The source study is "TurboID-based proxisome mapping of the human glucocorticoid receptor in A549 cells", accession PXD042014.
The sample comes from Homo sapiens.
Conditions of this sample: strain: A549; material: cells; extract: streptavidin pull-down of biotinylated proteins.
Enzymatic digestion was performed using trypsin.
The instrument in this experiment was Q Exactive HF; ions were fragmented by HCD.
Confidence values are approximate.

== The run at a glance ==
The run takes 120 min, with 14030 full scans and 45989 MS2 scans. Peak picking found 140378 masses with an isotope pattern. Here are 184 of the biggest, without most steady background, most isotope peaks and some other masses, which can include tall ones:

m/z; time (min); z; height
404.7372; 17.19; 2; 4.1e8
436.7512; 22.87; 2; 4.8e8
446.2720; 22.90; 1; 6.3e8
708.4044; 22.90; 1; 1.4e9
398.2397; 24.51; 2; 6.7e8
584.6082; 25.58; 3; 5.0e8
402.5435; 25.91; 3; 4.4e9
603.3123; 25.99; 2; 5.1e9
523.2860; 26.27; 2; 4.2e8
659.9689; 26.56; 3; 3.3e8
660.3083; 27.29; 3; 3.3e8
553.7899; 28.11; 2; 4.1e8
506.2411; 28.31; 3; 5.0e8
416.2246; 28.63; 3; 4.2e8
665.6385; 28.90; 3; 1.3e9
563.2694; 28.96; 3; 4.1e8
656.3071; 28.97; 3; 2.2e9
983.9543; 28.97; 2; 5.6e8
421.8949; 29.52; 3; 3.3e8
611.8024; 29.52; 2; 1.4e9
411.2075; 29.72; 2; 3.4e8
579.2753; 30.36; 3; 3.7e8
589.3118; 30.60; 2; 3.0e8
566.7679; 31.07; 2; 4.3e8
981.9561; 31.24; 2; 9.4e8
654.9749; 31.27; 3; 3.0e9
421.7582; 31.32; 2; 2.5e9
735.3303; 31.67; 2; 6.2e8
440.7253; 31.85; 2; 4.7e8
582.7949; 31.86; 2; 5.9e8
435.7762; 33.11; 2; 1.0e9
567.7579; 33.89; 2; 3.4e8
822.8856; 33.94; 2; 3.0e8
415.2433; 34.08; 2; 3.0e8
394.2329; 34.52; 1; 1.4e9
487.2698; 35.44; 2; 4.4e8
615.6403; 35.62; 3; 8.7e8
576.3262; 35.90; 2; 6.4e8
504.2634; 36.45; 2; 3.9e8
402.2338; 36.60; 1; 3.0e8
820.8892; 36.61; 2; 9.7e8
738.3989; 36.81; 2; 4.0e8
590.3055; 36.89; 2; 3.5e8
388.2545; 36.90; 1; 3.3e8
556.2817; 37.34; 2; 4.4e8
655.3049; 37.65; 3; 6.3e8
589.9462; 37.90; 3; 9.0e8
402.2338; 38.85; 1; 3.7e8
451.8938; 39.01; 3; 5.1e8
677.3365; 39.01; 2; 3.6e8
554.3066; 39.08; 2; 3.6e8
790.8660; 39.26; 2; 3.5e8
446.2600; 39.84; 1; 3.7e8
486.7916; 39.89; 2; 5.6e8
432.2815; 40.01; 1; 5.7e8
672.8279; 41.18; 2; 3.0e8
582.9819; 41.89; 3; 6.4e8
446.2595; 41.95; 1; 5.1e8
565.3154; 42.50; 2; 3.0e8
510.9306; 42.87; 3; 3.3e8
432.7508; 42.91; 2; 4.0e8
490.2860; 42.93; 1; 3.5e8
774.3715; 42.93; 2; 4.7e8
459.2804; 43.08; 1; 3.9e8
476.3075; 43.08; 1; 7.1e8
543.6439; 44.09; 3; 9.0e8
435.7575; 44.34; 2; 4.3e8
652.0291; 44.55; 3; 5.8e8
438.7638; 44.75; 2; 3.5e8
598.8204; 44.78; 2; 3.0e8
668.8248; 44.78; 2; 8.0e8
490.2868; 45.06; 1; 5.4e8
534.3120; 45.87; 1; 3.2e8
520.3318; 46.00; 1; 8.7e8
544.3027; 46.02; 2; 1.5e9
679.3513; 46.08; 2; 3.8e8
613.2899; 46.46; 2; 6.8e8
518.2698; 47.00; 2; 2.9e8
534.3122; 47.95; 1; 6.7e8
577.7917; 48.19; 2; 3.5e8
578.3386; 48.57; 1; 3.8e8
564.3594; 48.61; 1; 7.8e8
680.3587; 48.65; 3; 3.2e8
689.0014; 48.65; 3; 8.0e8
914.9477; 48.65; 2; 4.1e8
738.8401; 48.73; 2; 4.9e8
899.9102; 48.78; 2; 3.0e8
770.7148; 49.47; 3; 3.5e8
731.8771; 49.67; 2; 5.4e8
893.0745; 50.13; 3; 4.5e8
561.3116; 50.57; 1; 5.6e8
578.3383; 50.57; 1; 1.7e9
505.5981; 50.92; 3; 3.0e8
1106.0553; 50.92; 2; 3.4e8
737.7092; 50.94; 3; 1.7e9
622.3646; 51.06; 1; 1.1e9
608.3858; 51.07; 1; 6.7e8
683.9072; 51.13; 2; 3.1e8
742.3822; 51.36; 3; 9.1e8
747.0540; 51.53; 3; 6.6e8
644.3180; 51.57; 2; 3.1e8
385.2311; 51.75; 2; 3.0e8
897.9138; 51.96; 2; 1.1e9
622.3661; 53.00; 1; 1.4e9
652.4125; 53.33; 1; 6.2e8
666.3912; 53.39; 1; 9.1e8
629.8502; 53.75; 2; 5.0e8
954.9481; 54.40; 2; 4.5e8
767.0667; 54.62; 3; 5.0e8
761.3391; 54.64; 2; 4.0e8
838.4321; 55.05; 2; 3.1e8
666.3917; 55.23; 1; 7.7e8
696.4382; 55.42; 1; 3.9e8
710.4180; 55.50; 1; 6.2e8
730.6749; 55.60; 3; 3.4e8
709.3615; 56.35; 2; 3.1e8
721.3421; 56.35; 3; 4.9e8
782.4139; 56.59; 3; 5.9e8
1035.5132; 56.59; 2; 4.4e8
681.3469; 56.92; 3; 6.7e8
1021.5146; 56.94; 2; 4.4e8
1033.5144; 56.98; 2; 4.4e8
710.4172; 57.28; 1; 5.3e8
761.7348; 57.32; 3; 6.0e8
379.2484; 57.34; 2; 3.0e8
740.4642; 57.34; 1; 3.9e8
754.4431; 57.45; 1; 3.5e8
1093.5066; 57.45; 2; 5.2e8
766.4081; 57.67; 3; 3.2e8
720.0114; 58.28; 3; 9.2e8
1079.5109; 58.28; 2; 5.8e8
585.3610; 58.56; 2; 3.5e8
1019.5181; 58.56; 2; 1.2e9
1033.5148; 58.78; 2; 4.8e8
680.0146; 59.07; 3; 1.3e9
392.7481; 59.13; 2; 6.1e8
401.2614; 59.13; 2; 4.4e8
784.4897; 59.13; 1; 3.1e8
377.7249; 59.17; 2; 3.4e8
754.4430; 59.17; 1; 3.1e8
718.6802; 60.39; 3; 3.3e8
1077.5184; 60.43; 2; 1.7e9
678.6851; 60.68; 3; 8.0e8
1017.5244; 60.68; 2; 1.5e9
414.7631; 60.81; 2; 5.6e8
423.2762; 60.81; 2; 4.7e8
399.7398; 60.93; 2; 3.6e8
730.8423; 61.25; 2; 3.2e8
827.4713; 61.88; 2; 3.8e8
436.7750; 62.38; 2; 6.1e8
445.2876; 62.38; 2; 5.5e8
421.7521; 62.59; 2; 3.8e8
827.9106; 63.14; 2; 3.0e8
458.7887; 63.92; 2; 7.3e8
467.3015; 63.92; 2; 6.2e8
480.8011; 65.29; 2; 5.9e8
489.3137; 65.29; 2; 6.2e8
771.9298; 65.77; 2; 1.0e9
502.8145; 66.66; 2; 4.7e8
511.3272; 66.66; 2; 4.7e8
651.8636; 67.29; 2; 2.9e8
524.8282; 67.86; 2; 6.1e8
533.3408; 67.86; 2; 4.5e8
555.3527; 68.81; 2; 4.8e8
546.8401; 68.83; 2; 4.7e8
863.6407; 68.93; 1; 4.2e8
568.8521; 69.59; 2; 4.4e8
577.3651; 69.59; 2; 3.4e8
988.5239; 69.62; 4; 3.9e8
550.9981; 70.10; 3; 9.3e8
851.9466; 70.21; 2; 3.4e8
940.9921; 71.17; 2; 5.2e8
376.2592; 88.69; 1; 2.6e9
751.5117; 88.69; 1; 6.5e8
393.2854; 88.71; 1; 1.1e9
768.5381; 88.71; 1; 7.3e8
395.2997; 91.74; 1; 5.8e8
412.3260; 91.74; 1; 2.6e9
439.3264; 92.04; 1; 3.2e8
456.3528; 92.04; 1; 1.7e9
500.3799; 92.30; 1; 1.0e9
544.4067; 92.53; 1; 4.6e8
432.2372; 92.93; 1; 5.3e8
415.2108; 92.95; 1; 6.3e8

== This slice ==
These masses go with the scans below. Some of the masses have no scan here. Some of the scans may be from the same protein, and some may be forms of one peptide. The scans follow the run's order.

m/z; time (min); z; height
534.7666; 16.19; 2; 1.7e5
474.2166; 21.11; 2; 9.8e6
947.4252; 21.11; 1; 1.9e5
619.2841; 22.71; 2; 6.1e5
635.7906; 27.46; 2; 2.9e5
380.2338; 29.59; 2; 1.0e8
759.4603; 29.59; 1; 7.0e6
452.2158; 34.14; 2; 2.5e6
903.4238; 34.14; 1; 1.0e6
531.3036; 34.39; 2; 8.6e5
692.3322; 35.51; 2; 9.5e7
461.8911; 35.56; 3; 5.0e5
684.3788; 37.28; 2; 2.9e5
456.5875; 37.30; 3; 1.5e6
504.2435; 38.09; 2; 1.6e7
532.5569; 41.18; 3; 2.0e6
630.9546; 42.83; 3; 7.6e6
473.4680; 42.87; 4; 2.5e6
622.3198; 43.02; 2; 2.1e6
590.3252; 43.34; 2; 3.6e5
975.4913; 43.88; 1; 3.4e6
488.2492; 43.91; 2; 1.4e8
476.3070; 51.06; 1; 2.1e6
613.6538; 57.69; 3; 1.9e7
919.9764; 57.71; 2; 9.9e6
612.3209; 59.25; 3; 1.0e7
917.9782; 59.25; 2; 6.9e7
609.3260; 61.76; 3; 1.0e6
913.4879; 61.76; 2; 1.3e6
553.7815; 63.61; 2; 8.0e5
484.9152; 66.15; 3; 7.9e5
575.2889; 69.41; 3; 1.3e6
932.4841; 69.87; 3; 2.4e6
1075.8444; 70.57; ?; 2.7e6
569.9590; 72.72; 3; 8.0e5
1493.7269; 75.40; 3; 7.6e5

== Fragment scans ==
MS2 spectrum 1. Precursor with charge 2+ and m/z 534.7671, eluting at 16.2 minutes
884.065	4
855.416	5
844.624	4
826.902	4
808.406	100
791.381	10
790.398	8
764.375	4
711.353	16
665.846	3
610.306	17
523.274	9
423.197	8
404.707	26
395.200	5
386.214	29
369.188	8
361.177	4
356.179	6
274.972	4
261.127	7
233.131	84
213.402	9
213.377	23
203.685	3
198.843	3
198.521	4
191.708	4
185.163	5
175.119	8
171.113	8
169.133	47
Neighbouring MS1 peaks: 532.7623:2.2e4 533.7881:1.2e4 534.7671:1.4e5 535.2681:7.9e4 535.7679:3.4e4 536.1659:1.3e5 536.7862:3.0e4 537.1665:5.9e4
Peak identities:
m/z 175.12: y_1 +R
m/z 386.21: y_3 +PN
m/z 523.27: y_4 +H
m/z 610.31: y_5 +S
m/z 711.35: y_6 +T
m/z 356.18: y_6^2
m/z 808.41: y_7 +P
m/z 404.71: y_7^2
m/z 261.13: b_2 +M[Oxidation]L
m/z 369.19: y_3-NH3
m/z 790.40: y_7-H2O
m/z 791.38: y_7-NH3
m/z 233.13: a_2
m/z 423.20: int. PTSH
Possible identities:
1. M[Oxidation]LPTSHPNR 99%
Source protein: Acetyl-CoA carboxylase 1 (ACACA, Q13085)

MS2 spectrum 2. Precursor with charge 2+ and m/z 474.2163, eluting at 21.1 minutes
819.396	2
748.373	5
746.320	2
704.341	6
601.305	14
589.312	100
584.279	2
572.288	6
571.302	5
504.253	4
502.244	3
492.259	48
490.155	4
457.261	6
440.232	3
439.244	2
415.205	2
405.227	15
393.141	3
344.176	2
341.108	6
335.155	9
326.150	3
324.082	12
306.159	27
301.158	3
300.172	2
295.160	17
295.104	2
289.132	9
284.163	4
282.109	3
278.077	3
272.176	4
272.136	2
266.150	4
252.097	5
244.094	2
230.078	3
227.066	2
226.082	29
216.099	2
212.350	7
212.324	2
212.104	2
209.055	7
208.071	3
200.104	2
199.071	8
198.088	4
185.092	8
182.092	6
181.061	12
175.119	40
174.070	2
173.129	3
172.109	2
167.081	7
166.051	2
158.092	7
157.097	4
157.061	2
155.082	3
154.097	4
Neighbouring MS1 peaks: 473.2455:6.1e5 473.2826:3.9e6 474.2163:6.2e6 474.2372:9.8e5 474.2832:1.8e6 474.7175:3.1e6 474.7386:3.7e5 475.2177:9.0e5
Peak identities:
m/z 175.12: y_1 +R
m/z 306.16: y_2 +M
m/z 405.23: y_3 +V
m/z 492.26: y_4 +S
m/z 589.31: y_5 +P
m/z 295.16: y_5^2
m/z 704.34: y_6 +D
m/z 244.09: b_2 +EN
m/z 158.09: y_1-NH3
m/z 289.13: y_2-NH3
m/z 571.30: y_5-H2O
m/z 572.29: y_5-NH3
m/z 226.08: b_2-H2O
m/z 227.07: b_2-NH3
m/z 341.11: b_3-H2O
m/z 216.10: a_2
m/z 157.10: int. PS-CO
m/z 167.08: int. PS-H2O
m/z 185.09: int. PS
m/z 230.08: int. ND
m/z 266.15: int. PSV-H2O
m/z 284.16: int. PSV
Possible identities:
1. ENDPSVMR 99%
Source protein: Acetyl-CoA carboxylase 1 (ACACA, Q13085)

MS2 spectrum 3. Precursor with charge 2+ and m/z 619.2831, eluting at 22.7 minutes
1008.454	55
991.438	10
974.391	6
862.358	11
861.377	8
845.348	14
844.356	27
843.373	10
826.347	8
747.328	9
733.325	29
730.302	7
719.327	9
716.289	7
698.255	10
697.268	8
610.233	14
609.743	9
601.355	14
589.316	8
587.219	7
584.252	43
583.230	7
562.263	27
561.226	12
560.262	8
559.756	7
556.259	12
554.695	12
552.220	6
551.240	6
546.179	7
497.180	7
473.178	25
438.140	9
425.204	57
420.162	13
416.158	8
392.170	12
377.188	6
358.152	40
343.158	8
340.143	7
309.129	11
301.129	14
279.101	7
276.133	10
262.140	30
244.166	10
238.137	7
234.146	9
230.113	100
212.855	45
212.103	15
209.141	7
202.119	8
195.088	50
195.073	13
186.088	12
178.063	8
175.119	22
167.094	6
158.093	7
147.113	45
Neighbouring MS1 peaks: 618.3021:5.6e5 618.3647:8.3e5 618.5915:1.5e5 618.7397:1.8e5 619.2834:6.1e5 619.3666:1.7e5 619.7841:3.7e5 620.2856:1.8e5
Peak identities:
m/z 147.11: y_1 +K
m/z 262.14: y_2 +D
m/z 425.20: y_3 +Y
m/z 562.26: y_4 +H
m/z 733.33: y_6 +NG
m/z 861.38: y_7 +Q
m/z 1008.45: y_8 +F
m/z 230.11: b_2 +TQ
m/z 843.37: y_7-H2O
m/z 844.36: y_7-NH3
m/z 991.44: y_8-NH3
m/z 559.76: y_9-H2O^2
m/z 212.10: b_2-H2O
m/z 202.12: a_2
m/z 167.09: int. GH-CO
m/z 195.09: int. GH
m/z 276.13: int. QF
m/z 301.13: int. HY
m/z 309.13: int. NGH
m/z 358.15: int. GHY
m/z 416.16: int. HYD
m/z 473.18: int. GHYD
m/z 560.26: y_9-H2O^2 M+1
Possible identities:
1. TQFQNGHYDK 99%
Source protein: Acetyl-CoA carboxylase 1 (ACACA, Q13085)

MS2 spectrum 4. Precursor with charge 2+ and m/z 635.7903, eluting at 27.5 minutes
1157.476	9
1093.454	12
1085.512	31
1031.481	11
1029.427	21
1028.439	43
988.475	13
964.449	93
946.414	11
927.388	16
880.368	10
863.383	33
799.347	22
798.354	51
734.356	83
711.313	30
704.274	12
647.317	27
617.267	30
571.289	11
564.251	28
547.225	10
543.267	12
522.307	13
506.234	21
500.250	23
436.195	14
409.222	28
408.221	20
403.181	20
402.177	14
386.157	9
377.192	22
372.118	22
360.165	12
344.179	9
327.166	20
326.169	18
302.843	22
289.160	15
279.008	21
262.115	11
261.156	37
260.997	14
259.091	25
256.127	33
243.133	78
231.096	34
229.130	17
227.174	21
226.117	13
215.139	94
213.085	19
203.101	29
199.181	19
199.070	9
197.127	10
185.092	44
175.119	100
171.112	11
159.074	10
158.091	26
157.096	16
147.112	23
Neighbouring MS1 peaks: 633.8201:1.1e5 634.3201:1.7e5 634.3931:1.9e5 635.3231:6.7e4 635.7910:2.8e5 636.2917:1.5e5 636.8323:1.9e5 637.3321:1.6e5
Peak identities:
m/z 175.12: y_1 +R
m/z 289.16: y_2 +N
m/z 436.20: y_3 +M[Oxidation]
m/z 564.25: y_4 +Q
m/z 711.31: y_5 +F
m/z 798.35: y_6 +S
m/z 927.39: y_7 +E
m/z 1028.44: y_8 +T
m/z 1157.48: y_9 +E
m/z 243.13: b_2 +LE
m/z 344.18: b_3 +T
m/z 158.09: y_1-NH3
m/z 500.25: y_4-CH4SO
m/z 547.23: y_4-NH3
m/z 647.32: y_5-CH4SO
m/z 734.36: y_6-CH4SO
m/z 326.17: b_3-H2O
m/z 215.14: a_2
Possible identities:
1. LETESFQM[Oxidation]NR 99%
Source protein: Acetyl-CoA carboxylase 1 (ACACA, Q13085)

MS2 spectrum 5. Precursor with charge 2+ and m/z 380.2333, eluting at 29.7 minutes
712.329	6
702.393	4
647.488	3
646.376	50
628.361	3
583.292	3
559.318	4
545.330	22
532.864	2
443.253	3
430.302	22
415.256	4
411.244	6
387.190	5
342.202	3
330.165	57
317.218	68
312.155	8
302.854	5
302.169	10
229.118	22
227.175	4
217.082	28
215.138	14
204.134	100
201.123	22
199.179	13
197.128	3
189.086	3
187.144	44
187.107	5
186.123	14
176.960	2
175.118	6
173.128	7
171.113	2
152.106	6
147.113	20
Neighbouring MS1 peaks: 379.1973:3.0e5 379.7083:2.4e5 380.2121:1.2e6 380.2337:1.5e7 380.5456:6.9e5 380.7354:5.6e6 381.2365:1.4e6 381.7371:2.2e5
Peak identities:
m/z 147.11: y_1 +K
m/z 204.13: y_2 +G
m/z 317.22: y_3 +I
m/z 430.30: y_4 +I
m/z 545.33: y_5 +D
m/z 646.38: y_6 +T
m/z 215.14: b_2 +IT
m/z 330.17: b_3 +D
m/z 443.25: b_4 +I
m/z 186.12: y_2-H2O
m/z 187.11: y_2-NH3
m/z 628.36: y_6-H2O
m/z 197.13: b_2-H2O
m/z 312.16: b_3-H2O
m/z 187.14: a_2
m/z 302.17: a_3
m/z 415.26: a_4
m/z 171.11: int. IG
m/z 189.09: int. TD-CO
m/z 199.18: int. II-CO
m/z 201.12: int. DI-CO
m/z 217.08: int. TD
m/z 227.18: int. II
m/z 229.12: int. DI
m/z 342.20: int. DII
Possible identities:
1. ITDIIGK 99%
Source protein: Acetyl-CoA carboxylase 1 (ACACA, Q13085) (or a close relative)

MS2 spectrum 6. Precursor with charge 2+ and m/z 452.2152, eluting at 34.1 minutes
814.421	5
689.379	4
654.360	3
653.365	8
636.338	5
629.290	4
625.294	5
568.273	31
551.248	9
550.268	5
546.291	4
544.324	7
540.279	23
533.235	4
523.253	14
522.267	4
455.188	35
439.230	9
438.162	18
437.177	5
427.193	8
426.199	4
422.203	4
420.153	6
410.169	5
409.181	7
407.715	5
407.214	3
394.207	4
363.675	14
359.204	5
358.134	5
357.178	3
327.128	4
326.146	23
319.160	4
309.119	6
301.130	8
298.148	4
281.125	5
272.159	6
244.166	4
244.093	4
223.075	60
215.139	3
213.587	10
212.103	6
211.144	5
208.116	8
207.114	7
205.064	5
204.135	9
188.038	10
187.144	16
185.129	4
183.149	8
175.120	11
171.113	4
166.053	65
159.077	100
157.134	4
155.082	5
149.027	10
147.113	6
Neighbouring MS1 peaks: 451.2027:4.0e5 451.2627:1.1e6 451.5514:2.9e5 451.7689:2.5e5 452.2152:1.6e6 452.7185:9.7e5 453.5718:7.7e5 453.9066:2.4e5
Peak identities:
m/z 166.05: y_1 +M[Oxidation]
m/z 223.08: y_2 +G
m/z 211.14: b_2 +LP
m/z 439.23: b_5 +GGN
m/z 568.27: b_6 +E
m/z 159.08: y_2-CH4SO
m/z 205.06: y_2-H2O
m/z 272.16: y_3-CH4SO
m/z 629.29: y_7-CH4SO
m/z 422.20: b_5-NH3
m/z 550.27: b_6-H2O
m/z 551.25: b_6-NH3
m/z 183.15: a_2
m/z 540.28: a_6
m/z 212.10: int. PGG
m/z 326.15: int. PGGN
m/z 357.18: int. NEI
m/z 358.13: int. GGNE
m/z 455.19: int. PGGNE
Possible identities:
1. LPGGNEIGM[Oxidation] 99%
Source protein: Acetyl-CoA carboxylase 1 (ACACA, Q13085)

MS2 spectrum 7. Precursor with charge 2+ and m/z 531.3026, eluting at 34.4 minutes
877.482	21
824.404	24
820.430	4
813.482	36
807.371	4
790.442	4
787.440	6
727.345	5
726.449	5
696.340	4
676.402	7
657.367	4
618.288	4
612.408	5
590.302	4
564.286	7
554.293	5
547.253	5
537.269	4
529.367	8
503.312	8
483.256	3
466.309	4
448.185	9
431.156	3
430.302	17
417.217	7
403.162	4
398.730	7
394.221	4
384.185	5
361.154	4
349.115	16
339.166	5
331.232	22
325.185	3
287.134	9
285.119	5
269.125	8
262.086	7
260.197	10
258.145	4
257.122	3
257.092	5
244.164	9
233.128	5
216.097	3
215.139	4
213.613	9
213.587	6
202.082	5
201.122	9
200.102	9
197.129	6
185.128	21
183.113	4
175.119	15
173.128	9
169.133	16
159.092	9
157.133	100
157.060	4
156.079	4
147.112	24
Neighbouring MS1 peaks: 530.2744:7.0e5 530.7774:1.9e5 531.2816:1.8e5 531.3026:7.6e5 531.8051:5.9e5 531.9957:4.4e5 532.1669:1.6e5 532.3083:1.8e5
Peak identities:
m/z 147.11: y_1 +K
m/z 260.20: y_2 +L
m/z 331.23: y_3 +A
m/z 430.30: y_4 +V
m/z 529.37: y_5 +V
m/z 676.40: y_6 +M[Oxidation]
m/z 790.44: y_7 +N
m/z 877.48: y_8 +S
m/z 185.13: b_2 +AI
m/z 612.41: y_6-CH4SO
m/z 726.45: y_7-CH4SO
m/z 813.48: y_8-CH4SO
m/z 157.13: a_2
m/z 244.16: a_3
m/z 173.13: int. IS-CO
m/z 183.11: int. IS-H2O
m/z 201.12: int. IS
m/z 202.08: int. SN
m/z 262.09: int. NM[Oxidation]
m/z 349.12: int. SNM[Oxidation]
m/z 361.15: int. NM[Oxidation]V
m/z 417.22: int. M[Oxidation]VVA
m/z 448.19: int. SNM[Oxidation]V
Possible identities:
1. AISNM[Oxidation]VVALK 99%
Source protein: Acetyl-CoA carboxylase 1 (ACACA, Q13085) (or a close relative)

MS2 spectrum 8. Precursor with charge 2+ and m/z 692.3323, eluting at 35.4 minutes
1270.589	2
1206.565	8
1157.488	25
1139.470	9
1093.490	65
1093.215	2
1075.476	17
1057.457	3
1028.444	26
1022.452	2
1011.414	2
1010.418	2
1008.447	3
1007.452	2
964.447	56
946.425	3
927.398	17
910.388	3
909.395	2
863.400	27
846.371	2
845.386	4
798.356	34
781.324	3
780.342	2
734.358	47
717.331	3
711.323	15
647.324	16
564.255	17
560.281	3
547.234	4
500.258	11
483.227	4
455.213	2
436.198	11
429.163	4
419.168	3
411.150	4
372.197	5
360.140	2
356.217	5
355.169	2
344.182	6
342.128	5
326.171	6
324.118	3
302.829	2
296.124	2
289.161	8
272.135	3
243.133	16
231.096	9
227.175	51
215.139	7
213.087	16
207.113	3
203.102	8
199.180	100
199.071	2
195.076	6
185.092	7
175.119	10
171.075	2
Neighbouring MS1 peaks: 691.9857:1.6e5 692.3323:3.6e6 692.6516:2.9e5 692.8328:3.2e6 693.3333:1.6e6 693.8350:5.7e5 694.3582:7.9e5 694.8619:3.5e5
Compared with scan 4, this peptide measures about 113.08 Da heavier. The peaks in common include scan 4's y_2, y_3, y_4, y_5, y_6, y_7, y_8 and y_9. Shifted by that mass: scan 4's b_2 to 356.22 (b_3 here).
Peak identities:
m/z 175.12: y_1 +R
m/z 289.16: y_2 +N
m/z 436.20: y_3 +M[Oxidation]
m/z 564.26: y_4 +Q
m/z 711.32: y_5 +F
m/z 798.36: y_6 +S
m/z 927.40: y_7 +E
m/z 1028.44: y_8 +T
m/z 1157.49: y_9 +E
m/z 227.18: b_2 +LL
m/z 356.22: b_3 +E
m/z 272.14: y_2-NH3
m/z 372.20: y_3-CH4SO
m/z 419.17: y_3-NH3
m/z 500.26: y_4-CH4SO
m/z 547.23: y_4-NH3
m/z 647.32: y_5-CH4SO
m/z 734.36: y_6-CH4SO
m/z 780.34: y_6-H2O
m/z 781.32: y_6-NH3
m/z 863.40: y_7-CH4SO
m/z 909.40: y_7-H2O
m/z 964.45: y_8-CH4SO
m/z 1011.41: y_8-NH3
m/z 1093.49: y_9-CH4SO
m/z 1139.47: y_9-H2O
m/z 1206.57: y_10-CH4SO
m/z 199.18: a_2
m/z 203.10: int. ET-CO
m/z 213.09: int. ET-H2O
m/z 215.14: int. LE-CO
m/z 231.10: int. ET
m/z 243.13: int. LE
m/z 326.17: int. LET-H2O
m/z 342.13: int. ETE-H2O
m/z 344.18: int. LET
m/z 360.14: int. ETE
Possible identities:
1. LLETESFQM[Oxidation]NR 99%
Source protein: Acetyl-CoA carboxylase 1 (ACACA, Q13085)

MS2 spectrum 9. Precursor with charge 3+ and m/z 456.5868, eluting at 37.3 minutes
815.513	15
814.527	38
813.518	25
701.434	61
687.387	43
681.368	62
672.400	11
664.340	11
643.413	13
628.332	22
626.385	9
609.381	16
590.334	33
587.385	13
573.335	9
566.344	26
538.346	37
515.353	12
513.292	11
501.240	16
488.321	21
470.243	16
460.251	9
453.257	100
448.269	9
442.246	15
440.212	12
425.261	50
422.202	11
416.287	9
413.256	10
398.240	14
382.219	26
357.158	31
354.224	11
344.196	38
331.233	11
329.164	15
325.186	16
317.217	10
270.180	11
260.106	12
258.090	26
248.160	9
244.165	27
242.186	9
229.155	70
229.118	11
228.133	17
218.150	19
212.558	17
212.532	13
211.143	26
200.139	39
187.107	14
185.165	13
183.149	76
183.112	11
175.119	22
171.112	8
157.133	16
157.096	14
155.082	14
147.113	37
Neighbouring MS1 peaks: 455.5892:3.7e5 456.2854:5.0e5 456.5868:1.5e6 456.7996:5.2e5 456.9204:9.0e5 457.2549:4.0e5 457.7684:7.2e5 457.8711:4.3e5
Peak identities:
m/z 147.11: y_1 +K
m/z 218.15: y_2 +A
m/z 331.23: y_3 +L
m/z 590.33: y_6 +GCV
m/z 687.39: y_7 +P
m/z 344.20: y_7^2
m/z 382.22: b_4
m/z 453.26: b_5 +A
m/z 566.34: b_6 +L
m/z 681.37: b_7 +D
m/z 200.14: y_2-H2O
m/z 664.34: b_7-NH3
m/z 354.22: a_4
m/z 425.26: a_5
m/z 538.35: a_6
m/z 258.09: int. PGC
m/z 260.11: int. GCV
m/z 357.16: int. PGCV
m/z 470.24: int. PGCVL
Possible identities:
1. RPGAALDPGCVLAK 99%
Source protein: Acetyl-CoA carboxylase 1 (ACACA, Q13085)
Another precursor seems to contribute: VGLQVVAVK (2+), giving b_2 157.10, b_3 270.18, y_3 317.22, b_4 398.24, y_4 416.29, y_5 515.35, y_6 643.41, y_8 813.52

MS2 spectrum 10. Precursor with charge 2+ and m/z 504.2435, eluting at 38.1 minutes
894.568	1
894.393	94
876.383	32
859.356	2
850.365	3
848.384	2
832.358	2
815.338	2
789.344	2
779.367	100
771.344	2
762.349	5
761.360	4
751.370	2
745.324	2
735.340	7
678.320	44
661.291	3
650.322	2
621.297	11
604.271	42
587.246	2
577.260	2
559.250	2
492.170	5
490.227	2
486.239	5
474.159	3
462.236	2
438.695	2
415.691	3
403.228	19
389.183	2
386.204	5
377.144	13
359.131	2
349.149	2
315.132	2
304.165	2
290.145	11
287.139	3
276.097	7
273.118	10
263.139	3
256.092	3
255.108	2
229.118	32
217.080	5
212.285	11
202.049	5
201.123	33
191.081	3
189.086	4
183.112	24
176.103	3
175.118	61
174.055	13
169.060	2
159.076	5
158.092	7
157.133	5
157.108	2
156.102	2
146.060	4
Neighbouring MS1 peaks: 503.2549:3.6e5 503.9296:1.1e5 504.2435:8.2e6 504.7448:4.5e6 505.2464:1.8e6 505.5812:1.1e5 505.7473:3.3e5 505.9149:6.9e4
Peak identities:
m/z 175.12: y_1 +R
m/z 290.15: y_2 +D
m/z 403.23: y_3 +L
m/z 621.30: y_4 +W[Dioxidation]
m/z 678.32: y_5 +G
m/z 779.37: y_6 +T
m/z 894.39: y_7 +D
m/z 229.12: b_2 +ID
m/z 157.11: y_1-H2O
m/z 158.09: y_1-NH3
m/z 273.12: y_2-NH3
m/z 386.20: y_3-NH3
m/z 604.27: y_4-NH3
m/z 661.29: y_5-NH3
m/z 761.36: y_6-H2O
m/z 876.38: y_7-H2O
m/z 438.70: y_7-H2O^2
m/z 587.25: b_5-H2O
m/z 201.12: a_2
m/z 159.08: int. TG
m/z 189.09: int. DT-CO
m/z 217.08: int. DT
m/z 276.10: int. GW[Dioxidation]
m/z 359.13: int. TGW[Dioxidation]-H2O
m/z 377.14: int. TGW[Dioxidation]
m/z 389.18: int. GW[Dioxidation]L
m/z 490.23: int. TGW[Dioxidation]L
m/z 492.17: int. DTGW[Dioxidation]
Possible identities:
1. IDTGW[Dioxidation]LDR 90%
Source protein: Acetyl-CoA carboxylase 1 (ACACA, Q13085)

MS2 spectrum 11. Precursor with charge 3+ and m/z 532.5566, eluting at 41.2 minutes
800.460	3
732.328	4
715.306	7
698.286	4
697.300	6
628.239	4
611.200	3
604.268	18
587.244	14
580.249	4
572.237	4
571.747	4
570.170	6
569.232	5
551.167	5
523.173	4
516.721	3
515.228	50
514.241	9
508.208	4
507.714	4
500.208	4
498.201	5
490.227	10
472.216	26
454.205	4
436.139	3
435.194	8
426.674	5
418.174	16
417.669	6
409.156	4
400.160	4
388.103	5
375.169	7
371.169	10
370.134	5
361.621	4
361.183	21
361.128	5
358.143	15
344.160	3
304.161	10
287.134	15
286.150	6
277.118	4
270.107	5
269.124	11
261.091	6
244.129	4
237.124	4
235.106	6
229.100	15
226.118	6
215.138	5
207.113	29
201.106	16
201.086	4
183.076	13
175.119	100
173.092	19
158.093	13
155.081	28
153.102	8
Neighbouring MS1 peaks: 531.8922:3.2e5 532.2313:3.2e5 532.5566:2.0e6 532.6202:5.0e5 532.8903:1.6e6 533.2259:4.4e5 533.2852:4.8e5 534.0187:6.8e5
Peak identities: no assignments
Possible identities: unknown

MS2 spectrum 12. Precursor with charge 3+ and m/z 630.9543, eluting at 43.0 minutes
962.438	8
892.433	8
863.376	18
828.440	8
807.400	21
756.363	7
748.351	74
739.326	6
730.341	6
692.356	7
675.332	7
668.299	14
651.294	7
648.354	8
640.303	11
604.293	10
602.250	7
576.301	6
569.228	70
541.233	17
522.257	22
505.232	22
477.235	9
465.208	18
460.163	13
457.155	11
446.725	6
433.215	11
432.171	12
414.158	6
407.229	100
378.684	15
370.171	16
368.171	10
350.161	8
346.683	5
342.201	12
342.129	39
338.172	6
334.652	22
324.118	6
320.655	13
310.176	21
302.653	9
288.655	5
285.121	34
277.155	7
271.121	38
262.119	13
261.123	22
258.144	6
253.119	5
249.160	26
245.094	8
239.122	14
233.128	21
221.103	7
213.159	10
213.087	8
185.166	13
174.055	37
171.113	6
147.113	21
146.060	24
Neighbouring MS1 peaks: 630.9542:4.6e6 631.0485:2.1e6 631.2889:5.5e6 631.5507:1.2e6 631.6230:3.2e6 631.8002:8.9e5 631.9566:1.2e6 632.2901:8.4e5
Peak identities:
m/z 147.11: y_1 +K
m/z 310.18: y_2 +Y
m/z 407.23: y_3 +P
m/z 522.26: y_4 +D
m/z 651.29: y_5 +E
m/z 748.35: y_6 +P
m/z 863.38: y_7 +D
m/z 962.44: y_8 +V
m/z 730.34: y_12^2
m/z 432.17: b_3 +HM[Oxidation]F
m/z 569.23: b_4 +H
m/z 285.12: b_4^2
m/z 668.30: b_5 +V
m/z 334.65: b_5^2
m/z 739.33: b_6 +A
m/z 370.17: b_6^2
m/z 465.21: b_7^2 +W[Trp->Kynurenin]
m/z 505.23: y_4-NH3
m/z 253.12: y_4-NH3^2
m/z 221.10: b_2-CH4SO
m/z 368.17: b_3-CH4SO
m/z 414.16: b_3-H2O
m/z 675.33: b_6-CH4SO
m/z 541.23: a_4
m/z 640.30: a_5
m/z 171.11: int. VA
m/z 213.09: int. DP
m/z 233.13: int. PY-CO
m/z 261.12: int. PY
m/z 262.12: int. AW[Trp->Kynurenin]
m/z 324.12: int. DPE-H2O
m/z 342.13: int. DPE
m/z 457.16: int. DPED
Possible identities:
1. HM[Oxidation]FHVAW[Trp->Kynurenin]VDPEDPYK 90%
Source protein: Acetyl-CoA carboxylase 1 (ACACA, Q13085)

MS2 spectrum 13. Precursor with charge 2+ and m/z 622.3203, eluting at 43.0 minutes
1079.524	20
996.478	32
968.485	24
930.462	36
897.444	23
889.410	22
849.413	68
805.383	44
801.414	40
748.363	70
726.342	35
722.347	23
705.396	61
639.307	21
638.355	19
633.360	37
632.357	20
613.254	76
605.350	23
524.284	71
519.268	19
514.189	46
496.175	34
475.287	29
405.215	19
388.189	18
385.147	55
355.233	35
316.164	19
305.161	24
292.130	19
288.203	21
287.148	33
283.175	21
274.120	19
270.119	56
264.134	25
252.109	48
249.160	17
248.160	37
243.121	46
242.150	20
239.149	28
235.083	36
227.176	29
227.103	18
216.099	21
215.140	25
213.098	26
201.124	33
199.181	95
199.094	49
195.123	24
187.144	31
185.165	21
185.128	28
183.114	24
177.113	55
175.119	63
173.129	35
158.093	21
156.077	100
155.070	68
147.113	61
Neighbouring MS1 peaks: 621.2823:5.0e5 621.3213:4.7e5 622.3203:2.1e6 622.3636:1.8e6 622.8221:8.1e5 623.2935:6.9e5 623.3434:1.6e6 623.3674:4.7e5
Peak identities:
m/z 156.08: y_1 +H
m/z 213.10: y_2 +G
m/z 270.12: y_3 +G
m/z 385.15: y_4 +D
m/z 514.19: y_5 +E
m/z 613.25: y_6 +V
m/z 726.34: y_7 +I
m/z 889.41: y_8 +Y
m/z 227.18: b_2 +LI
m/z 355.23: b_3 +Q
m/z 252.11: y_3-H2O
m/z 496.18: y_5-H2O
m/z 199.18: a_2
m/z 405.22: int. IQY
Possible identities:
1. LIQYIVEDGGH 99%
Source protein: Acetyl-CoA carboxylase 1 (ACACA, Q13085)

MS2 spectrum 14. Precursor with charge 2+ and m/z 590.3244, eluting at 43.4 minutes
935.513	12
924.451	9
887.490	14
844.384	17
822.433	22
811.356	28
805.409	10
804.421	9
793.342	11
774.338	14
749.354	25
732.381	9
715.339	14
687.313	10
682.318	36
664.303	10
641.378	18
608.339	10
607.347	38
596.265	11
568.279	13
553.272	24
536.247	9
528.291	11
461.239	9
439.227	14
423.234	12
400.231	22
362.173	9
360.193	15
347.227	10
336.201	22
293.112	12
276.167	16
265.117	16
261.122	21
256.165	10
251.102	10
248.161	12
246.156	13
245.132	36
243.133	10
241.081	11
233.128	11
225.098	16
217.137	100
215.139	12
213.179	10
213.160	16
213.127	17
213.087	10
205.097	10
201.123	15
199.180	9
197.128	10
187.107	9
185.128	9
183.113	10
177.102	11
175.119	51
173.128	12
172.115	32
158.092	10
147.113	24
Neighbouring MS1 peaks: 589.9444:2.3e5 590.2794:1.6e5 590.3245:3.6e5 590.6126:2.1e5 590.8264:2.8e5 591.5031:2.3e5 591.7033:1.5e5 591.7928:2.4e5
Peak identities:
m/z 147.11: y_1 +K
m/z 248.16: y_2 +T
m/z 347.23: y_3 +V
m/z 607.35: y_5 +PY
m/z 822.43: y_7 +NT
m/z 935.51: y_8 +I
m/z 245.13: b_2 +ML
m/z 804.42: y_7-H2O
m/z 805.41: y_7-NH3
m/z 217.14: a_2
m/z 360.19: int. PYV
m/z 362.17: int. TPY
m/z 461.24: int. TPYV
Possible identities:
1. MLINTPYVTK 99%
Source protein: Acetyl-CoA carboxylase 1 (ACACA, Q13085) (or a close relative)

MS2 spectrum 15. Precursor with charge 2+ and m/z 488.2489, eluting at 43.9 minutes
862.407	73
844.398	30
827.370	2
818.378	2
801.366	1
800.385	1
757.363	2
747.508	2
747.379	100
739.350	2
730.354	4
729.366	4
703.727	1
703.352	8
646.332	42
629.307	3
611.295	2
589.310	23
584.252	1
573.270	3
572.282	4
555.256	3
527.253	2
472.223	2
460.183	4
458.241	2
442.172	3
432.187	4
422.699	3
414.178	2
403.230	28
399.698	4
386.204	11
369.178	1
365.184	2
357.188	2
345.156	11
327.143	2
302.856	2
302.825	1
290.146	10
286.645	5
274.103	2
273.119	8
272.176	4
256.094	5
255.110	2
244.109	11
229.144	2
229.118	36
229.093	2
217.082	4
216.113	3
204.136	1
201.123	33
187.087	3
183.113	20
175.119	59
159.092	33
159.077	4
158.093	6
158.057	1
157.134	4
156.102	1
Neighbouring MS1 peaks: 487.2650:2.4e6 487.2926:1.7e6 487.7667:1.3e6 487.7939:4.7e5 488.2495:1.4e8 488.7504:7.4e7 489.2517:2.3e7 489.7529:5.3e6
Relative to scan 10, the neutral mass is about 31.99 Da lighter. Recurring here: that scan's b_2, y_1, y_2 and y_3. Moved by the same mass: scan 10's y_4 to 589.31, y_5 to 646.33, y_6 to 747.38, y_7 to 862.41.
Peak identities:
m/z 175.12: y_1 +R
m/z 290.15: y_2 +D
m/z 403.23: y_3 +L
m/z 589.31: y_4 +W
m/z 646.33: y_5 +G
m/z 747.38: y_6 +T
m/z 862.41: y_7 +D
m/z 229.12: b_2 +ID
m/z 573.27: b_5 +TGW
m/z 158.09: y_1-NH3
m/z 273.12: y_2-NH3
m/z 386.20: y_3-NH3
m/z 572.28: y_4-NH3
m/z 286.65: y_4-NH3^2
m/z 629.31: y_5-NH3
m/z 729.37: y_6-H2O
m/z 730.35: y_6-NH3
m/z 365.18: y_6-H2O^2
m/z 844.40: y_7-H2O
m/z 422.70: y_7-H2O^2
m/z 369.18: b_4-H2O
m/z 555.26: b_5-H2O
m/z 201.12: a_2
m/z 159.08: int. TG
m/z 216.11: int. GW-CO
m/z 217.08: int. DT
m/z 244.11: int. GW
m/z 256.09: int. DTG-H2O
m/z 274.10: int. DTG
m/z 327.14: int. TGW-H2O
m/z 345.16: int. TGW
m/z 458.24: int. TGWL
m/z 460.18: int. DTGW
m/z 472.22: int. GWLD
m/z 159.09: W immonium
Possible identities:
1. IDTGWLDR 99%
Source protein: Acetyl-CoA carboxylase 1 (ACACA, Q13085)

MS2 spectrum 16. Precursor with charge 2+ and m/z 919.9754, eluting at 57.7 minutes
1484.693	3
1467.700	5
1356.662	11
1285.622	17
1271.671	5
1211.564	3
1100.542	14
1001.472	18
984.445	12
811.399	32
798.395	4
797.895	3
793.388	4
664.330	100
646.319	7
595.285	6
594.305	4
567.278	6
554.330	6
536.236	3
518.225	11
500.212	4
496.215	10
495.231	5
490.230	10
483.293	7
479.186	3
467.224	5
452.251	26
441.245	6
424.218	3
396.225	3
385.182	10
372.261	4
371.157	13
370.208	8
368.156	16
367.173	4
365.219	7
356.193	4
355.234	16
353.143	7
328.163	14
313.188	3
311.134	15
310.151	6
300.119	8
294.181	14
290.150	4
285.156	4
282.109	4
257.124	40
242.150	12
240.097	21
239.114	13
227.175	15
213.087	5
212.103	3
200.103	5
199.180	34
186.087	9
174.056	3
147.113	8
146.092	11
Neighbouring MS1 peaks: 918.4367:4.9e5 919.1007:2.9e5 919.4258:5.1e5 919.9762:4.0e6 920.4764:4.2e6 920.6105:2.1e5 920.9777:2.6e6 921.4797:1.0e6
Peak identities:
m/z 147.11: y_1 +K
m/z 294.18: y_2 +F
m/z 365.22: y_3 +A
m/z 452.25: y_4 +S
m/z 567.28: y_5 +D
m/z 664.33: y_6 +P
m/z 811.40: y_7 +F
m/z 1001.47: y_8 +W[Trp->Kynurenin]
m/z 1100.54: y_9 +V
m/z 1285.62: y_11 +GQ
m/z 1356.66: y_12 +A
m/z 227.18: b_2 +II
m/z 355.23: b_3 +Q
m/z 483.29: b_4 +Q
m/z 554.33: b_5 +A
m/z 646.32: y_6-H2O
m/z 793.39: y_7-H2O
m/z 984.45: y_8-NH3
m/z 1211.56: y_10-NH3
m/z 1467.70: y_13-NH3
m/z 199.18: a_2
m/z 186.09: int. GQ
m/z 200.10: int. QA
m/z 213.09: int. PD
m/z 242.15: int. IQ
m/z 257.12: int. QQ
m/z 282.11: int. PDS-H2O
m/z 285.16: int. GQV
m/z 290.15: int. VW[Trp->Kynurenin]
m/z 300.12: int. PDS
m/z 328.16: int. QQA
m/z 356.19: int. AGQV
m/z 370.21: int. IQQ
m/z 371.16: int. PDSA
m/z 385.18: int. QQAG
m/z 441.25: int. IQQA
m/z 518.23: int. PDSAF
Possible identities:
1. IIQQAGQVW[Trp->Kynurenin]FPDSAFK 90%
Source protein: Acetyl-CoA carboxylase 1 (ACACA, Q13085)

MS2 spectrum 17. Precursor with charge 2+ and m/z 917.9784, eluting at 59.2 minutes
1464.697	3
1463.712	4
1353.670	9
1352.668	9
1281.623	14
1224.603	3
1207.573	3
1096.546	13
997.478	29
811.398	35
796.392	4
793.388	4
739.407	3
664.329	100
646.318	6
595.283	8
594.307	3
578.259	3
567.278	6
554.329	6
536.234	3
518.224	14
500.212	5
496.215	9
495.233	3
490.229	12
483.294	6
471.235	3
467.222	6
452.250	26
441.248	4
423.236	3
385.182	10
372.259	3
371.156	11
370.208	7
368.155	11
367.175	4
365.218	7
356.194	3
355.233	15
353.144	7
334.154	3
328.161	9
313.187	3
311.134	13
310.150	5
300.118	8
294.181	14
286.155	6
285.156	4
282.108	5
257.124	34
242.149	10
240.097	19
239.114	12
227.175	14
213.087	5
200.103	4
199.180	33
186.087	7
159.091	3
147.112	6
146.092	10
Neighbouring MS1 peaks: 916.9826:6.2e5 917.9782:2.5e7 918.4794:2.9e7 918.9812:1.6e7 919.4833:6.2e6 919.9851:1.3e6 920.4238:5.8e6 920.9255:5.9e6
Against scan 16, the neutral mass is about 3.99 Da lighter. Shared peaks include scan 16's b_5, y_1, y_2, y_3, y_4, y_5, y_6 and y_7. Moved by the same mass: scan 16's y_8 to 997.48, y_9 to 1096.55, y_11 to 1281.62, y_12 to 1352.67.
Peak identities:
m/z 147.11: y_1 +K
m/z 294.18: y_2 +F
m/z 365.22: y_3 +A
m/z 452.25: y_4 +S
m/z 567.28: y_5 +D
m/z 664.33: y_6 +P
m/z 811.40: y_7 +F
m/z 997.48: y_8 +W
m/z 1096.55: y_9 +V
m/z 1224.60: y_10 +Q
m/z 1281.62: y_11 +G
m/z 1352.67: y_12 +A
m/z 227.18: b_2 +II
m/z 355.23: b_3 +Q
m/z 483.29: b_4 +Q
m/z 554.33: b_5 +A
m/z 739.41: b_7 +GQ
m/z 646.32: y_6-H2O
m/z 793.39: y_7-H2O
m/z 1207.57: y_10-NH3
m/z 199.18: a_2
m/z 186.09: int. GQ
m/z 200.10: int. QA
m/z 213.09: int. PD
m/z 242.15: int. IQ
m/z 257.12: int. QQ
m/z 282.11: int. PDS-H2O
m/z 285.16: int. GQV
m/z 286.16: int. VW
m/z 300.12: int. PDS
m/z 328.16: int. QQA
m/z 334.15: int. WF
m/z 356.19: int. AGQV
m/z 370.21: int. IQQ
m/z 371.16: int. PDSA
m/z 385.18: int. QQAG
m/z 441.25: int. IQQA
m/z 471.24: int. GQVW
m/z 518.22: int. PDSAF
m/z 159.09: W immonium
m/z 1353.67: y_12 M+1
Possible identities:
1. IIQQAGQVWFPDSAFK 99%
Source protein: Acetyl-CoA carboxylase 1 (ACACA, Q13085)

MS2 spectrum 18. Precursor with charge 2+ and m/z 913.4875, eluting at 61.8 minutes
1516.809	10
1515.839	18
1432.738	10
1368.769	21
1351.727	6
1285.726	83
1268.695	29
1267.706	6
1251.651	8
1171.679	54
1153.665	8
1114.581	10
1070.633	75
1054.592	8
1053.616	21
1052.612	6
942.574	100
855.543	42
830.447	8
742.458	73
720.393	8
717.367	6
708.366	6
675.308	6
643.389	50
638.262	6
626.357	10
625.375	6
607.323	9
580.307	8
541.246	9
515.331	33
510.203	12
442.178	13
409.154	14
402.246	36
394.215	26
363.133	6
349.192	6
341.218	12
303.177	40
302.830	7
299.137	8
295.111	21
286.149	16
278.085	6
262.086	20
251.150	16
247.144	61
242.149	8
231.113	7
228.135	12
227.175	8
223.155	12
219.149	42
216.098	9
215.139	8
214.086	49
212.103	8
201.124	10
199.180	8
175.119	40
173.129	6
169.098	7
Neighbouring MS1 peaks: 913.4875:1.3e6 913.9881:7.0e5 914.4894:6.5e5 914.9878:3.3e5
Peak identities:
m/z 175.12: y_1 +R
m/z 303.18: y_2 +Q
m/z 402.25: y_3 +V
m/z 515.33: y_4 +L
m/z 643.39: y_5 +Q
m/z 742.46: y_6 +V
m/z 855.54: y_7 +I
m/z 942.57: y_8 +S
m/z 1070.63: y_9 +Q
m/z 1171.68: y_10 +T
m/z 1285.73: y_11 +N
m/z 247.14: b_2 +VF
m/z 394.22: b_3 +F
m/z 541.25: b_4 +M[Oxidation]
m/z 286.15: y_2-NH3
m/z 626.36: y_5-NH3
m/z 1053.62: y_9-NH3
m/z 1153.67: y_10-H2O
m/z 1267.71: y_11-H2O
m/z 1268.70: y_11-NH3
m/z 1368.77: y_12-CH4SO
m/z 708.37: y_12-NH3^2
m/z 1515.84: y_13-CH4SO
m/z 638.26: b_5-NH3
m/z 219.15: a_2
m/z 173.13: int. SI-CO
m/z 201.12: int. SI
m/z 216.10: int. NT
m/z 228.14: int. VQ
m/z 242.15: int. QL
m/z 262.09: int. M[Oxidation]N
m/z 295.11: int. FM[Oxidation]
m/z 341.22: int. IVQ
m/z 363.13: int. M[Oxidation]NT
m/z 409.15: int. FM[Oxidation]N
m/z 442.18: int. FFM[Oxidation]
m/z 510.20: int. FM[Oxidation]NT
Possible identities:
1. VFFM[Oxidation]NTQSIVQLVQR 99%
Source protein: Acetyl-CoA carboxylase 1 (ACACA, Q13085)

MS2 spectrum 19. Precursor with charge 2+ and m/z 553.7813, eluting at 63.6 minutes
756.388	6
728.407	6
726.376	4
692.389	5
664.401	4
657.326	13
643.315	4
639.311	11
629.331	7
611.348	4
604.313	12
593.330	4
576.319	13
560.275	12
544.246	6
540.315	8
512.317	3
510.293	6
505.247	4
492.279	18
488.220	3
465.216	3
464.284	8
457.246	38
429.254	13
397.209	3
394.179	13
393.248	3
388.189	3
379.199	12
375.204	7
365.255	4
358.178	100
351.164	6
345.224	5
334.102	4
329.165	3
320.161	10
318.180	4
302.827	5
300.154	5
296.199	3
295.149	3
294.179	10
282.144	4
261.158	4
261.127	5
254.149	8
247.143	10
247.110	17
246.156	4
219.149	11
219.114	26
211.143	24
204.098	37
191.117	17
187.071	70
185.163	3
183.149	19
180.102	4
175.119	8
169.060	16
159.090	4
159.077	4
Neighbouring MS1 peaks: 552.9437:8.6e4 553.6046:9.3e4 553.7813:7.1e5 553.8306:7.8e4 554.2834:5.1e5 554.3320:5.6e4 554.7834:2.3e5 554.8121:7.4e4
Peak identities:
m/z 204.10: y_2 +AN
m/z 351.16: y_3 +F
m/z 187.07: b_2 +EG
m/z 300.15: b_3 +L
m/z 397.21: b_4 +P
m/z 510.29: b_5 +L
m/z 657.33: b_6 +M[Oxidation]
m/z 756.39: b_7 +V
m/z 169.06: b_2-H2O
m/z 282.14: b_3-H2O
m/z 379.20: b_4-H2O
m/z 492.28: b_5-H2O
m/z 593.33: b_6-CH4SO
m/z 639.31: b_6-H2O
m/z 159.08: a_2
m/z 629.33: a_6
m/z 318.18: int. VFA
m/z 358.18: int. PLM[Oxidation]
m/z 394.18: int. M[Oxidation]VF
m/z 457.25: int. PLM[Oxidation]V
m/z 465.22: int. M[Oxidation]VFA
m/z 604.31: int. PLM[Oxidation]VF
Possible identities:
1. EGLPLM[Oxidation]VFAN 99%
Source protein: Acetyl-CoA carboxylase 1 (ACACA, Q13085)

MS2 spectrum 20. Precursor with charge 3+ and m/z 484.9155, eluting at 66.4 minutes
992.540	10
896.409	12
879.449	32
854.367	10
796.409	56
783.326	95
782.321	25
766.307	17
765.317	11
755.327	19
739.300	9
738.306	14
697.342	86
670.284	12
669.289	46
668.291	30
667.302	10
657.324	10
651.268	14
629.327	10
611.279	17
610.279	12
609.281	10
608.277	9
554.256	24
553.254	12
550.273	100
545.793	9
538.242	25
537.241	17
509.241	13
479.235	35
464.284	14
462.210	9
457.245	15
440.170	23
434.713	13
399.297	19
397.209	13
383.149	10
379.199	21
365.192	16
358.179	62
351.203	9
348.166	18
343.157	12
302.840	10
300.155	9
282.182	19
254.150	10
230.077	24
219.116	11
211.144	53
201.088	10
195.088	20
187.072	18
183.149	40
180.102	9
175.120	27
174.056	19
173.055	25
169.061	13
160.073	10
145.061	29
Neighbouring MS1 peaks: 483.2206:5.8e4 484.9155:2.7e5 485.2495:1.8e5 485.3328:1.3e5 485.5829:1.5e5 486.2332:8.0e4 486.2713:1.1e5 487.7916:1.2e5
Against scan 19, the neutral mass is about 346.18 Da heavier. Shared peaks include scan 19's b_2, b_3, b_4 and b_6. Shifted by that mass: scan 19's y_2 to 550.27 (y_4 here), y_3 to 697.34 (y_5 here).
Peak identities:
m/z 175.12: y_1 +R
m/z 365.19: y_2 +W[Trp->Kynurenin]
m/z 479.24: y_3 +N
m/z 550.27: y_4 +A
m/z 697.34: y_5 +F
m/z 796.41: y_6 +V
m/z 187.07: b_2 +EG
m/z 300.16: b_3 +L
m/z 397.21: b_4 +P
m/z 657.32: b_6 +LM[Oxidation]
m/z 348.17: y_2-NH3
m/z 462.21: y_3-NH3
m/z 879.45: y_7-CH4SO
m/z 169.06: b_2-H2O
m/z 379.20: b_4-H2O
m/z 358.18: int. PLM[Oxidation]
m/z 457.25: int. PLM[Oxidation]V
Possible identities:
1. EGLPLM[Oxidation]VFANW[Trp->Kynurenin]R 90%
Source protein: Acetyl-CoA carboxylase 1 (ACACA, Q13085)

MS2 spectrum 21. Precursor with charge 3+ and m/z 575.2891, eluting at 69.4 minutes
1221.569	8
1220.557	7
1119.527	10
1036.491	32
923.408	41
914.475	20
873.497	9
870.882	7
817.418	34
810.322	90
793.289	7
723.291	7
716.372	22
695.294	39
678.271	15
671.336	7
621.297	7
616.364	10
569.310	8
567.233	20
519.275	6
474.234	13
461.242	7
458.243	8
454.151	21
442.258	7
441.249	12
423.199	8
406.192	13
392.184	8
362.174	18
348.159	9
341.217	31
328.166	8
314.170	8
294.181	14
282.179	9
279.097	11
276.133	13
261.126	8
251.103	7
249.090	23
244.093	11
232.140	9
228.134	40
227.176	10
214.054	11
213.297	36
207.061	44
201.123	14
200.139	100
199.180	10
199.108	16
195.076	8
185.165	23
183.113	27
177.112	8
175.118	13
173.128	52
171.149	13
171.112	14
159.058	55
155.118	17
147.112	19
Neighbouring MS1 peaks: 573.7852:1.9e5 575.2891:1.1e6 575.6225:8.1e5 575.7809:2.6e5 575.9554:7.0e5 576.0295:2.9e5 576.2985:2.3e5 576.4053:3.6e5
Peak identities:
m/z 175.12: y_1 +R
m/z 232.14: y_2 +G
m/z 454.15: y_3 +C[Cysteinyl]
m/z 567.23: y_4 +L
m/z 695.29: y_5 +Q
m/z 810.32: y_6 +D
m/z 923.41: y_7 +I
m/z 1036.49: y_8 +L
m/z 228.13: b_2 +NL
m/z 341.22: b_3 +L
m/z 678.27: y_5-NH3
m/z 793.29: y_6-NH3
m/z 1119.53: y_9-CH4SO
m/z 671.34: b_6-NH3
m/z 200.14: a_2
m/z 348.16: int. VTM[Oxidation]
m/z 362.17: int. TM[Oxidation]L
m/z 461.24: int. LVTM[Oxidation]
Possible identities:
1. NLLVTM[Oxidation]LIDQLC[Cysteinyl]GR 90%
Source protein: Acetyl-CoA carboxylase 1 (ACACA, Q13085)

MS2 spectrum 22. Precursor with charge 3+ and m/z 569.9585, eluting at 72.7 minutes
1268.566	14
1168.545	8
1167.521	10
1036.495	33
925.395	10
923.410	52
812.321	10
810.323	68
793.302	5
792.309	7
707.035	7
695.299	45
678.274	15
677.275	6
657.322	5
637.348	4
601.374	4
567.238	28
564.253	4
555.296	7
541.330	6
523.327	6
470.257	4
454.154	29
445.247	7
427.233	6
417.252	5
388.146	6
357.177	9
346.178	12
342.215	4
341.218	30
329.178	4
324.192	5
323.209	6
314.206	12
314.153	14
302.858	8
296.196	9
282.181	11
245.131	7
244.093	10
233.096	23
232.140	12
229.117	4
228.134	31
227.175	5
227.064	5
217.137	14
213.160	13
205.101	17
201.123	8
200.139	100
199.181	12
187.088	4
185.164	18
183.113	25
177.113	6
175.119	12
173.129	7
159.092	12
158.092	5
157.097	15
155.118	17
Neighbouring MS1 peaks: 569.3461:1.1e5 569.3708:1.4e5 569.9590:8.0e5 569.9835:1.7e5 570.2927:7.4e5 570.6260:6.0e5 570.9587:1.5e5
Compared with scan 21, this peptide measures about 15.99 Da lighter. Recurring here: that scan's y_1, y_2, y_3, y_4, y_5, y_6, y_7 and y_8.
Peak identities:
m/z 175.12: y_1 +R
m/z 232.14: y_2 +G
m/z 454.15: y_3 +C[Cysteinyl]
m/z 567.24: y_4 +L
m/z 695.30: y_5 +Q
m/z 810.32: y_6 +D
m/z 923.41: y_7 +I
m/z 1036.50: y_8 +L
m/z 1167.52: y_9 +M
m/z 1268.57: y_10 +T
m/z 228.13: b_2 +NL
m/z 341.22: b_3 +L
m/z 541.33: b_5 +VT
m/z 158.09: y_1-NH3
m/z 678.27: y_5-NH3
m/z 792.31: y_6-H2O
m/z 793.30: y_6-NH3
m/z 323.21: b_3-H2O
m/z 324.19: b_3-NH3
m/z 523.33: b_5-H2O
m/z 200.14: a_2
m/z 173.13: int. VT-CO
m/z 183.11: int. VT-H2O
m/z 185.16: int. LV-CO
m/z 199.18: int. LL-CO
m/z 201.12: int. VT
m/z 205.10: int. TM-CO
m/z 213.16: int. LV
m/z 217.14: int. ML-CO
m/z 227.18: int. LL
m/z 229.12: int. ID
m/z 233.10: int. TM
m/z 244.09: int. DQ
m/z 245.13: int. ML
m/z 296.20: int. LVT-H2O
m/z 314.21: int. LVT
m/z 346.18: int. TML
m/z 357.18: int. IDQ
m/z 445.25: int. LVTM
m/z 470.26: int. LIDQ
Possible identities:
1. NLLVTMLIDQLC[Cysteinyl]GR 90%
Source protein: Acetyl-CoA carboxylase 1 (ACACA, Q13085)

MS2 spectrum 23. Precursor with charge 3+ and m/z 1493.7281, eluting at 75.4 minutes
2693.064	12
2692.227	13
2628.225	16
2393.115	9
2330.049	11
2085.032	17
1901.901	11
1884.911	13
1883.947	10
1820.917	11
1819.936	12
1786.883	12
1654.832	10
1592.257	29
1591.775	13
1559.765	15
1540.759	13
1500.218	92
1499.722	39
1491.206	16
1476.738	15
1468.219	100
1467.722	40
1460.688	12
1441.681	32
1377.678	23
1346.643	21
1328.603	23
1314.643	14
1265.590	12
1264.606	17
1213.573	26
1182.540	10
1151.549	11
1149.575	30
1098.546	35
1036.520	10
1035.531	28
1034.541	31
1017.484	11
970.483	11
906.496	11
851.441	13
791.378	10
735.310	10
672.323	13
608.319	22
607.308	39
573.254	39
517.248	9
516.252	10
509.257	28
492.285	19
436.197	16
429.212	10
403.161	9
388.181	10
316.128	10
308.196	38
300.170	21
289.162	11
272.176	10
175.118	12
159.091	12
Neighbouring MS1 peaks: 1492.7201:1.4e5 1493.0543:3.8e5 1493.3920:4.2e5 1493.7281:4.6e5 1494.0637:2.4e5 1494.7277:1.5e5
Peak identities:
m/z 175.12: y_1 +R
m/z 289.16: y_2 +N
m/z 436.20: y_3 +M[Oxidation]
m/z 573.25: y_4 +H
m/z 672.32: y_5 +V
m/z 970.48: y_8 +GQL
m/z 1098.55: y_9 +Q
m/z 1213.57: y_10 +D
m/z 1328.60: y_11 +D
m/z 1441.68: y_12 +L
m/z 1540.76: y_13 +V
m/z 1883.95: y_16 +TEL
m/z 1499.72: y_26^2
m/z 1591.78: y_28^2 +PS
m/z 300.17: b_2 +LW
m/z 429.21: b_3 +E
m/z 509.26: y_4-CH4SO
m/z 1034.54: y_9-CH4SO
m/z 1149.58: y_10-CH4SO
m/z 1264.61: y_11-CH4SO
m/z 1377.68: y_12-CH4SO
m/z 1819.94: y_16-CH4SO
m/z 1491.21: y_26-NH3^2
m/z 1460.69: b_13-H2O
m/z 272.18: a_2
m/z 308.20: int. PPL
m/z 388.18: int. STQA
m/z 403.16: int. WES
m/z 492.29: int. PSPPL
m/z 607.31: int. PPLPSD
m/z 159.09: W immonium
m/z 1500.22: y_26^2 M+1
Possible identities:
1. LWESMSTQAFLPSPPLPSDMLTYTELVLDDQGQLVHM[Oxidation]NR as its M+3 isotope 90%
Source protein: Acetyl-CoA carboxylase 1 (ACACA, Q13085)

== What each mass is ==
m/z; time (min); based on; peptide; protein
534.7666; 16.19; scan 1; M[Oxidation]LPTSHPNR; ACACA
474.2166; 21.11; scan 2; ENDPSVMR; ACACA
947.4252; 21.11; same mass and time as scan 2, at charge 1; ENDPSVMR; ACACA
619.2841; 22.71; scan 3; TQFQNGHYDK; ACACA
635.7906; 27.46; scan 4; LETESFQM[Oxidation]NR; ACACA
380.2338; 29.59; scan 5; ITDIIGK; ACACA (or a close relative)
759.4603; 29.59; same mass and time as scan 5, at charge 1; ITDIIGK; ACACA (or a close relative)
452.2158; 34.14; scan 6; LPGGNEIGM[Oxidation]; ACACA
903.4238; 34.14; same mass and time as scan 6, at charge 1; LPGGNEIGM[Oxidation]; ACACA
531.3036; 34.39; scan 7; AISNM[Oxidation]VVALK; ACACA (or a close relative)
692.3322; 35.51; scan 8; LLETESFQM[Oxidation]NR; ACACA
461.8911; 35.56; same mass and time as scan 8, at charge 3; LLETESFQM[Oxidation]NR; ACACA
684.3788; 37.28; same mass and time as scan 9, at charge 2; RPGAALDPGCVLAK; ACACA
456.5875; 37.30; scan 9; RPGAALDPGCVLAK; ACACA
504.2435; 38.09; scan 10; IDTGW[Dioxidation]LDR; ACACA
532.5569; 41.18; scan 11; no label; -
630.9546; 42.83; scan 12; HM[Oxidation]FHVAW[Trp->Kynurenin]VDPEDPYK; ACACA
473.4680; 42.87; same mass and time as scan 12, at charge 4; HM[Oxidation]FHVAW[Trp->Kynurenin]VDPEDPYK; ACACA
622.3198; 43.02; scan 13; LIQYIVEDGGH; ACACA
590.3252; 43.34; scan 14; MLINTPYVTK; ACACA (or a close relative)
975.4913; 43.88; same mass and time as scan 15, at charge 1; IDTGWLDR; ACACA
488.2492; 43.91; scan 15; IDTGWLDR; ACACA
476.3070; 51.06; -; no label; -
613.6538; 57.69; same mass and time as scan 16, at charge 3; IIQQAGQVW[Trp->Kynurenin]FPDSAFK; ACACA
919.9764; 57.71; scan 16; IIQQAGQVW[Trp->Kynurenin]FPDSAFK; ACACA
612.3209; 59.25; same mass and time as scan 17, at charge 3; IIQQAGQVWFPDSAFK; ACACA
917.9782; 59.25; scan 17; IIQQAGQVWFPDSAFK; ACACA
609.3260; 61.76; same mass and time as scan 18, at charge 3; VFFM[Oxidation]NTQSIVQLVQR; ACACA
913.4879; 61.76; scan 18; VFFM[Oxidation]NTQSIVQLVQR; ACACA
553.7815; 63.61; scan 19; EGLPLM[Oxidation]VFAN; ACACA
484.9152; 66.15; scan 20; EGLPLM[Oxidation]VFANW[Trp->Kynurenin]R; ACACA
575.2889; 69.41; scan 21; NLLVTM[Oxidation]LIDQLC[Cysteinyl]GR; ACACA
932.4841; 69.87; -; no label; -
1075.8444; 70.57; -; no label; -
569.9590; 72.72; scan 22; NLLVTMLIDQLC[Cysteinyl]GR; ACACA
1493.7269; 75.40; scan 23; LWESMSTQAFLPSPPLPSDMLTYTELVLDDQGQLVHM[Oxidation]NR as its M+3 isotope; ACACA

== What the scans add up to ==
- Scans 1, 2, 3, 4, 5, 6, 7, 8, 9, 10, 12, 13, 14, 15, 16, 17, 18, 19, 20, 21, 22 and 23: 19 peptides of Acetyl-CoA carboxylase 1 (ACACA, Q13085). These scans cover residues 570-579, 597-615, 748-755, 762-772, 804-817, 960-974, 999-1008, 1038-1051, 1183-1191, 1571-1580, 1612-1659, 1732-1746, 1782-1788, 2010-2025 and 2036-2047 of its 2346 residues. 3 of the peptides could also come from a close relative.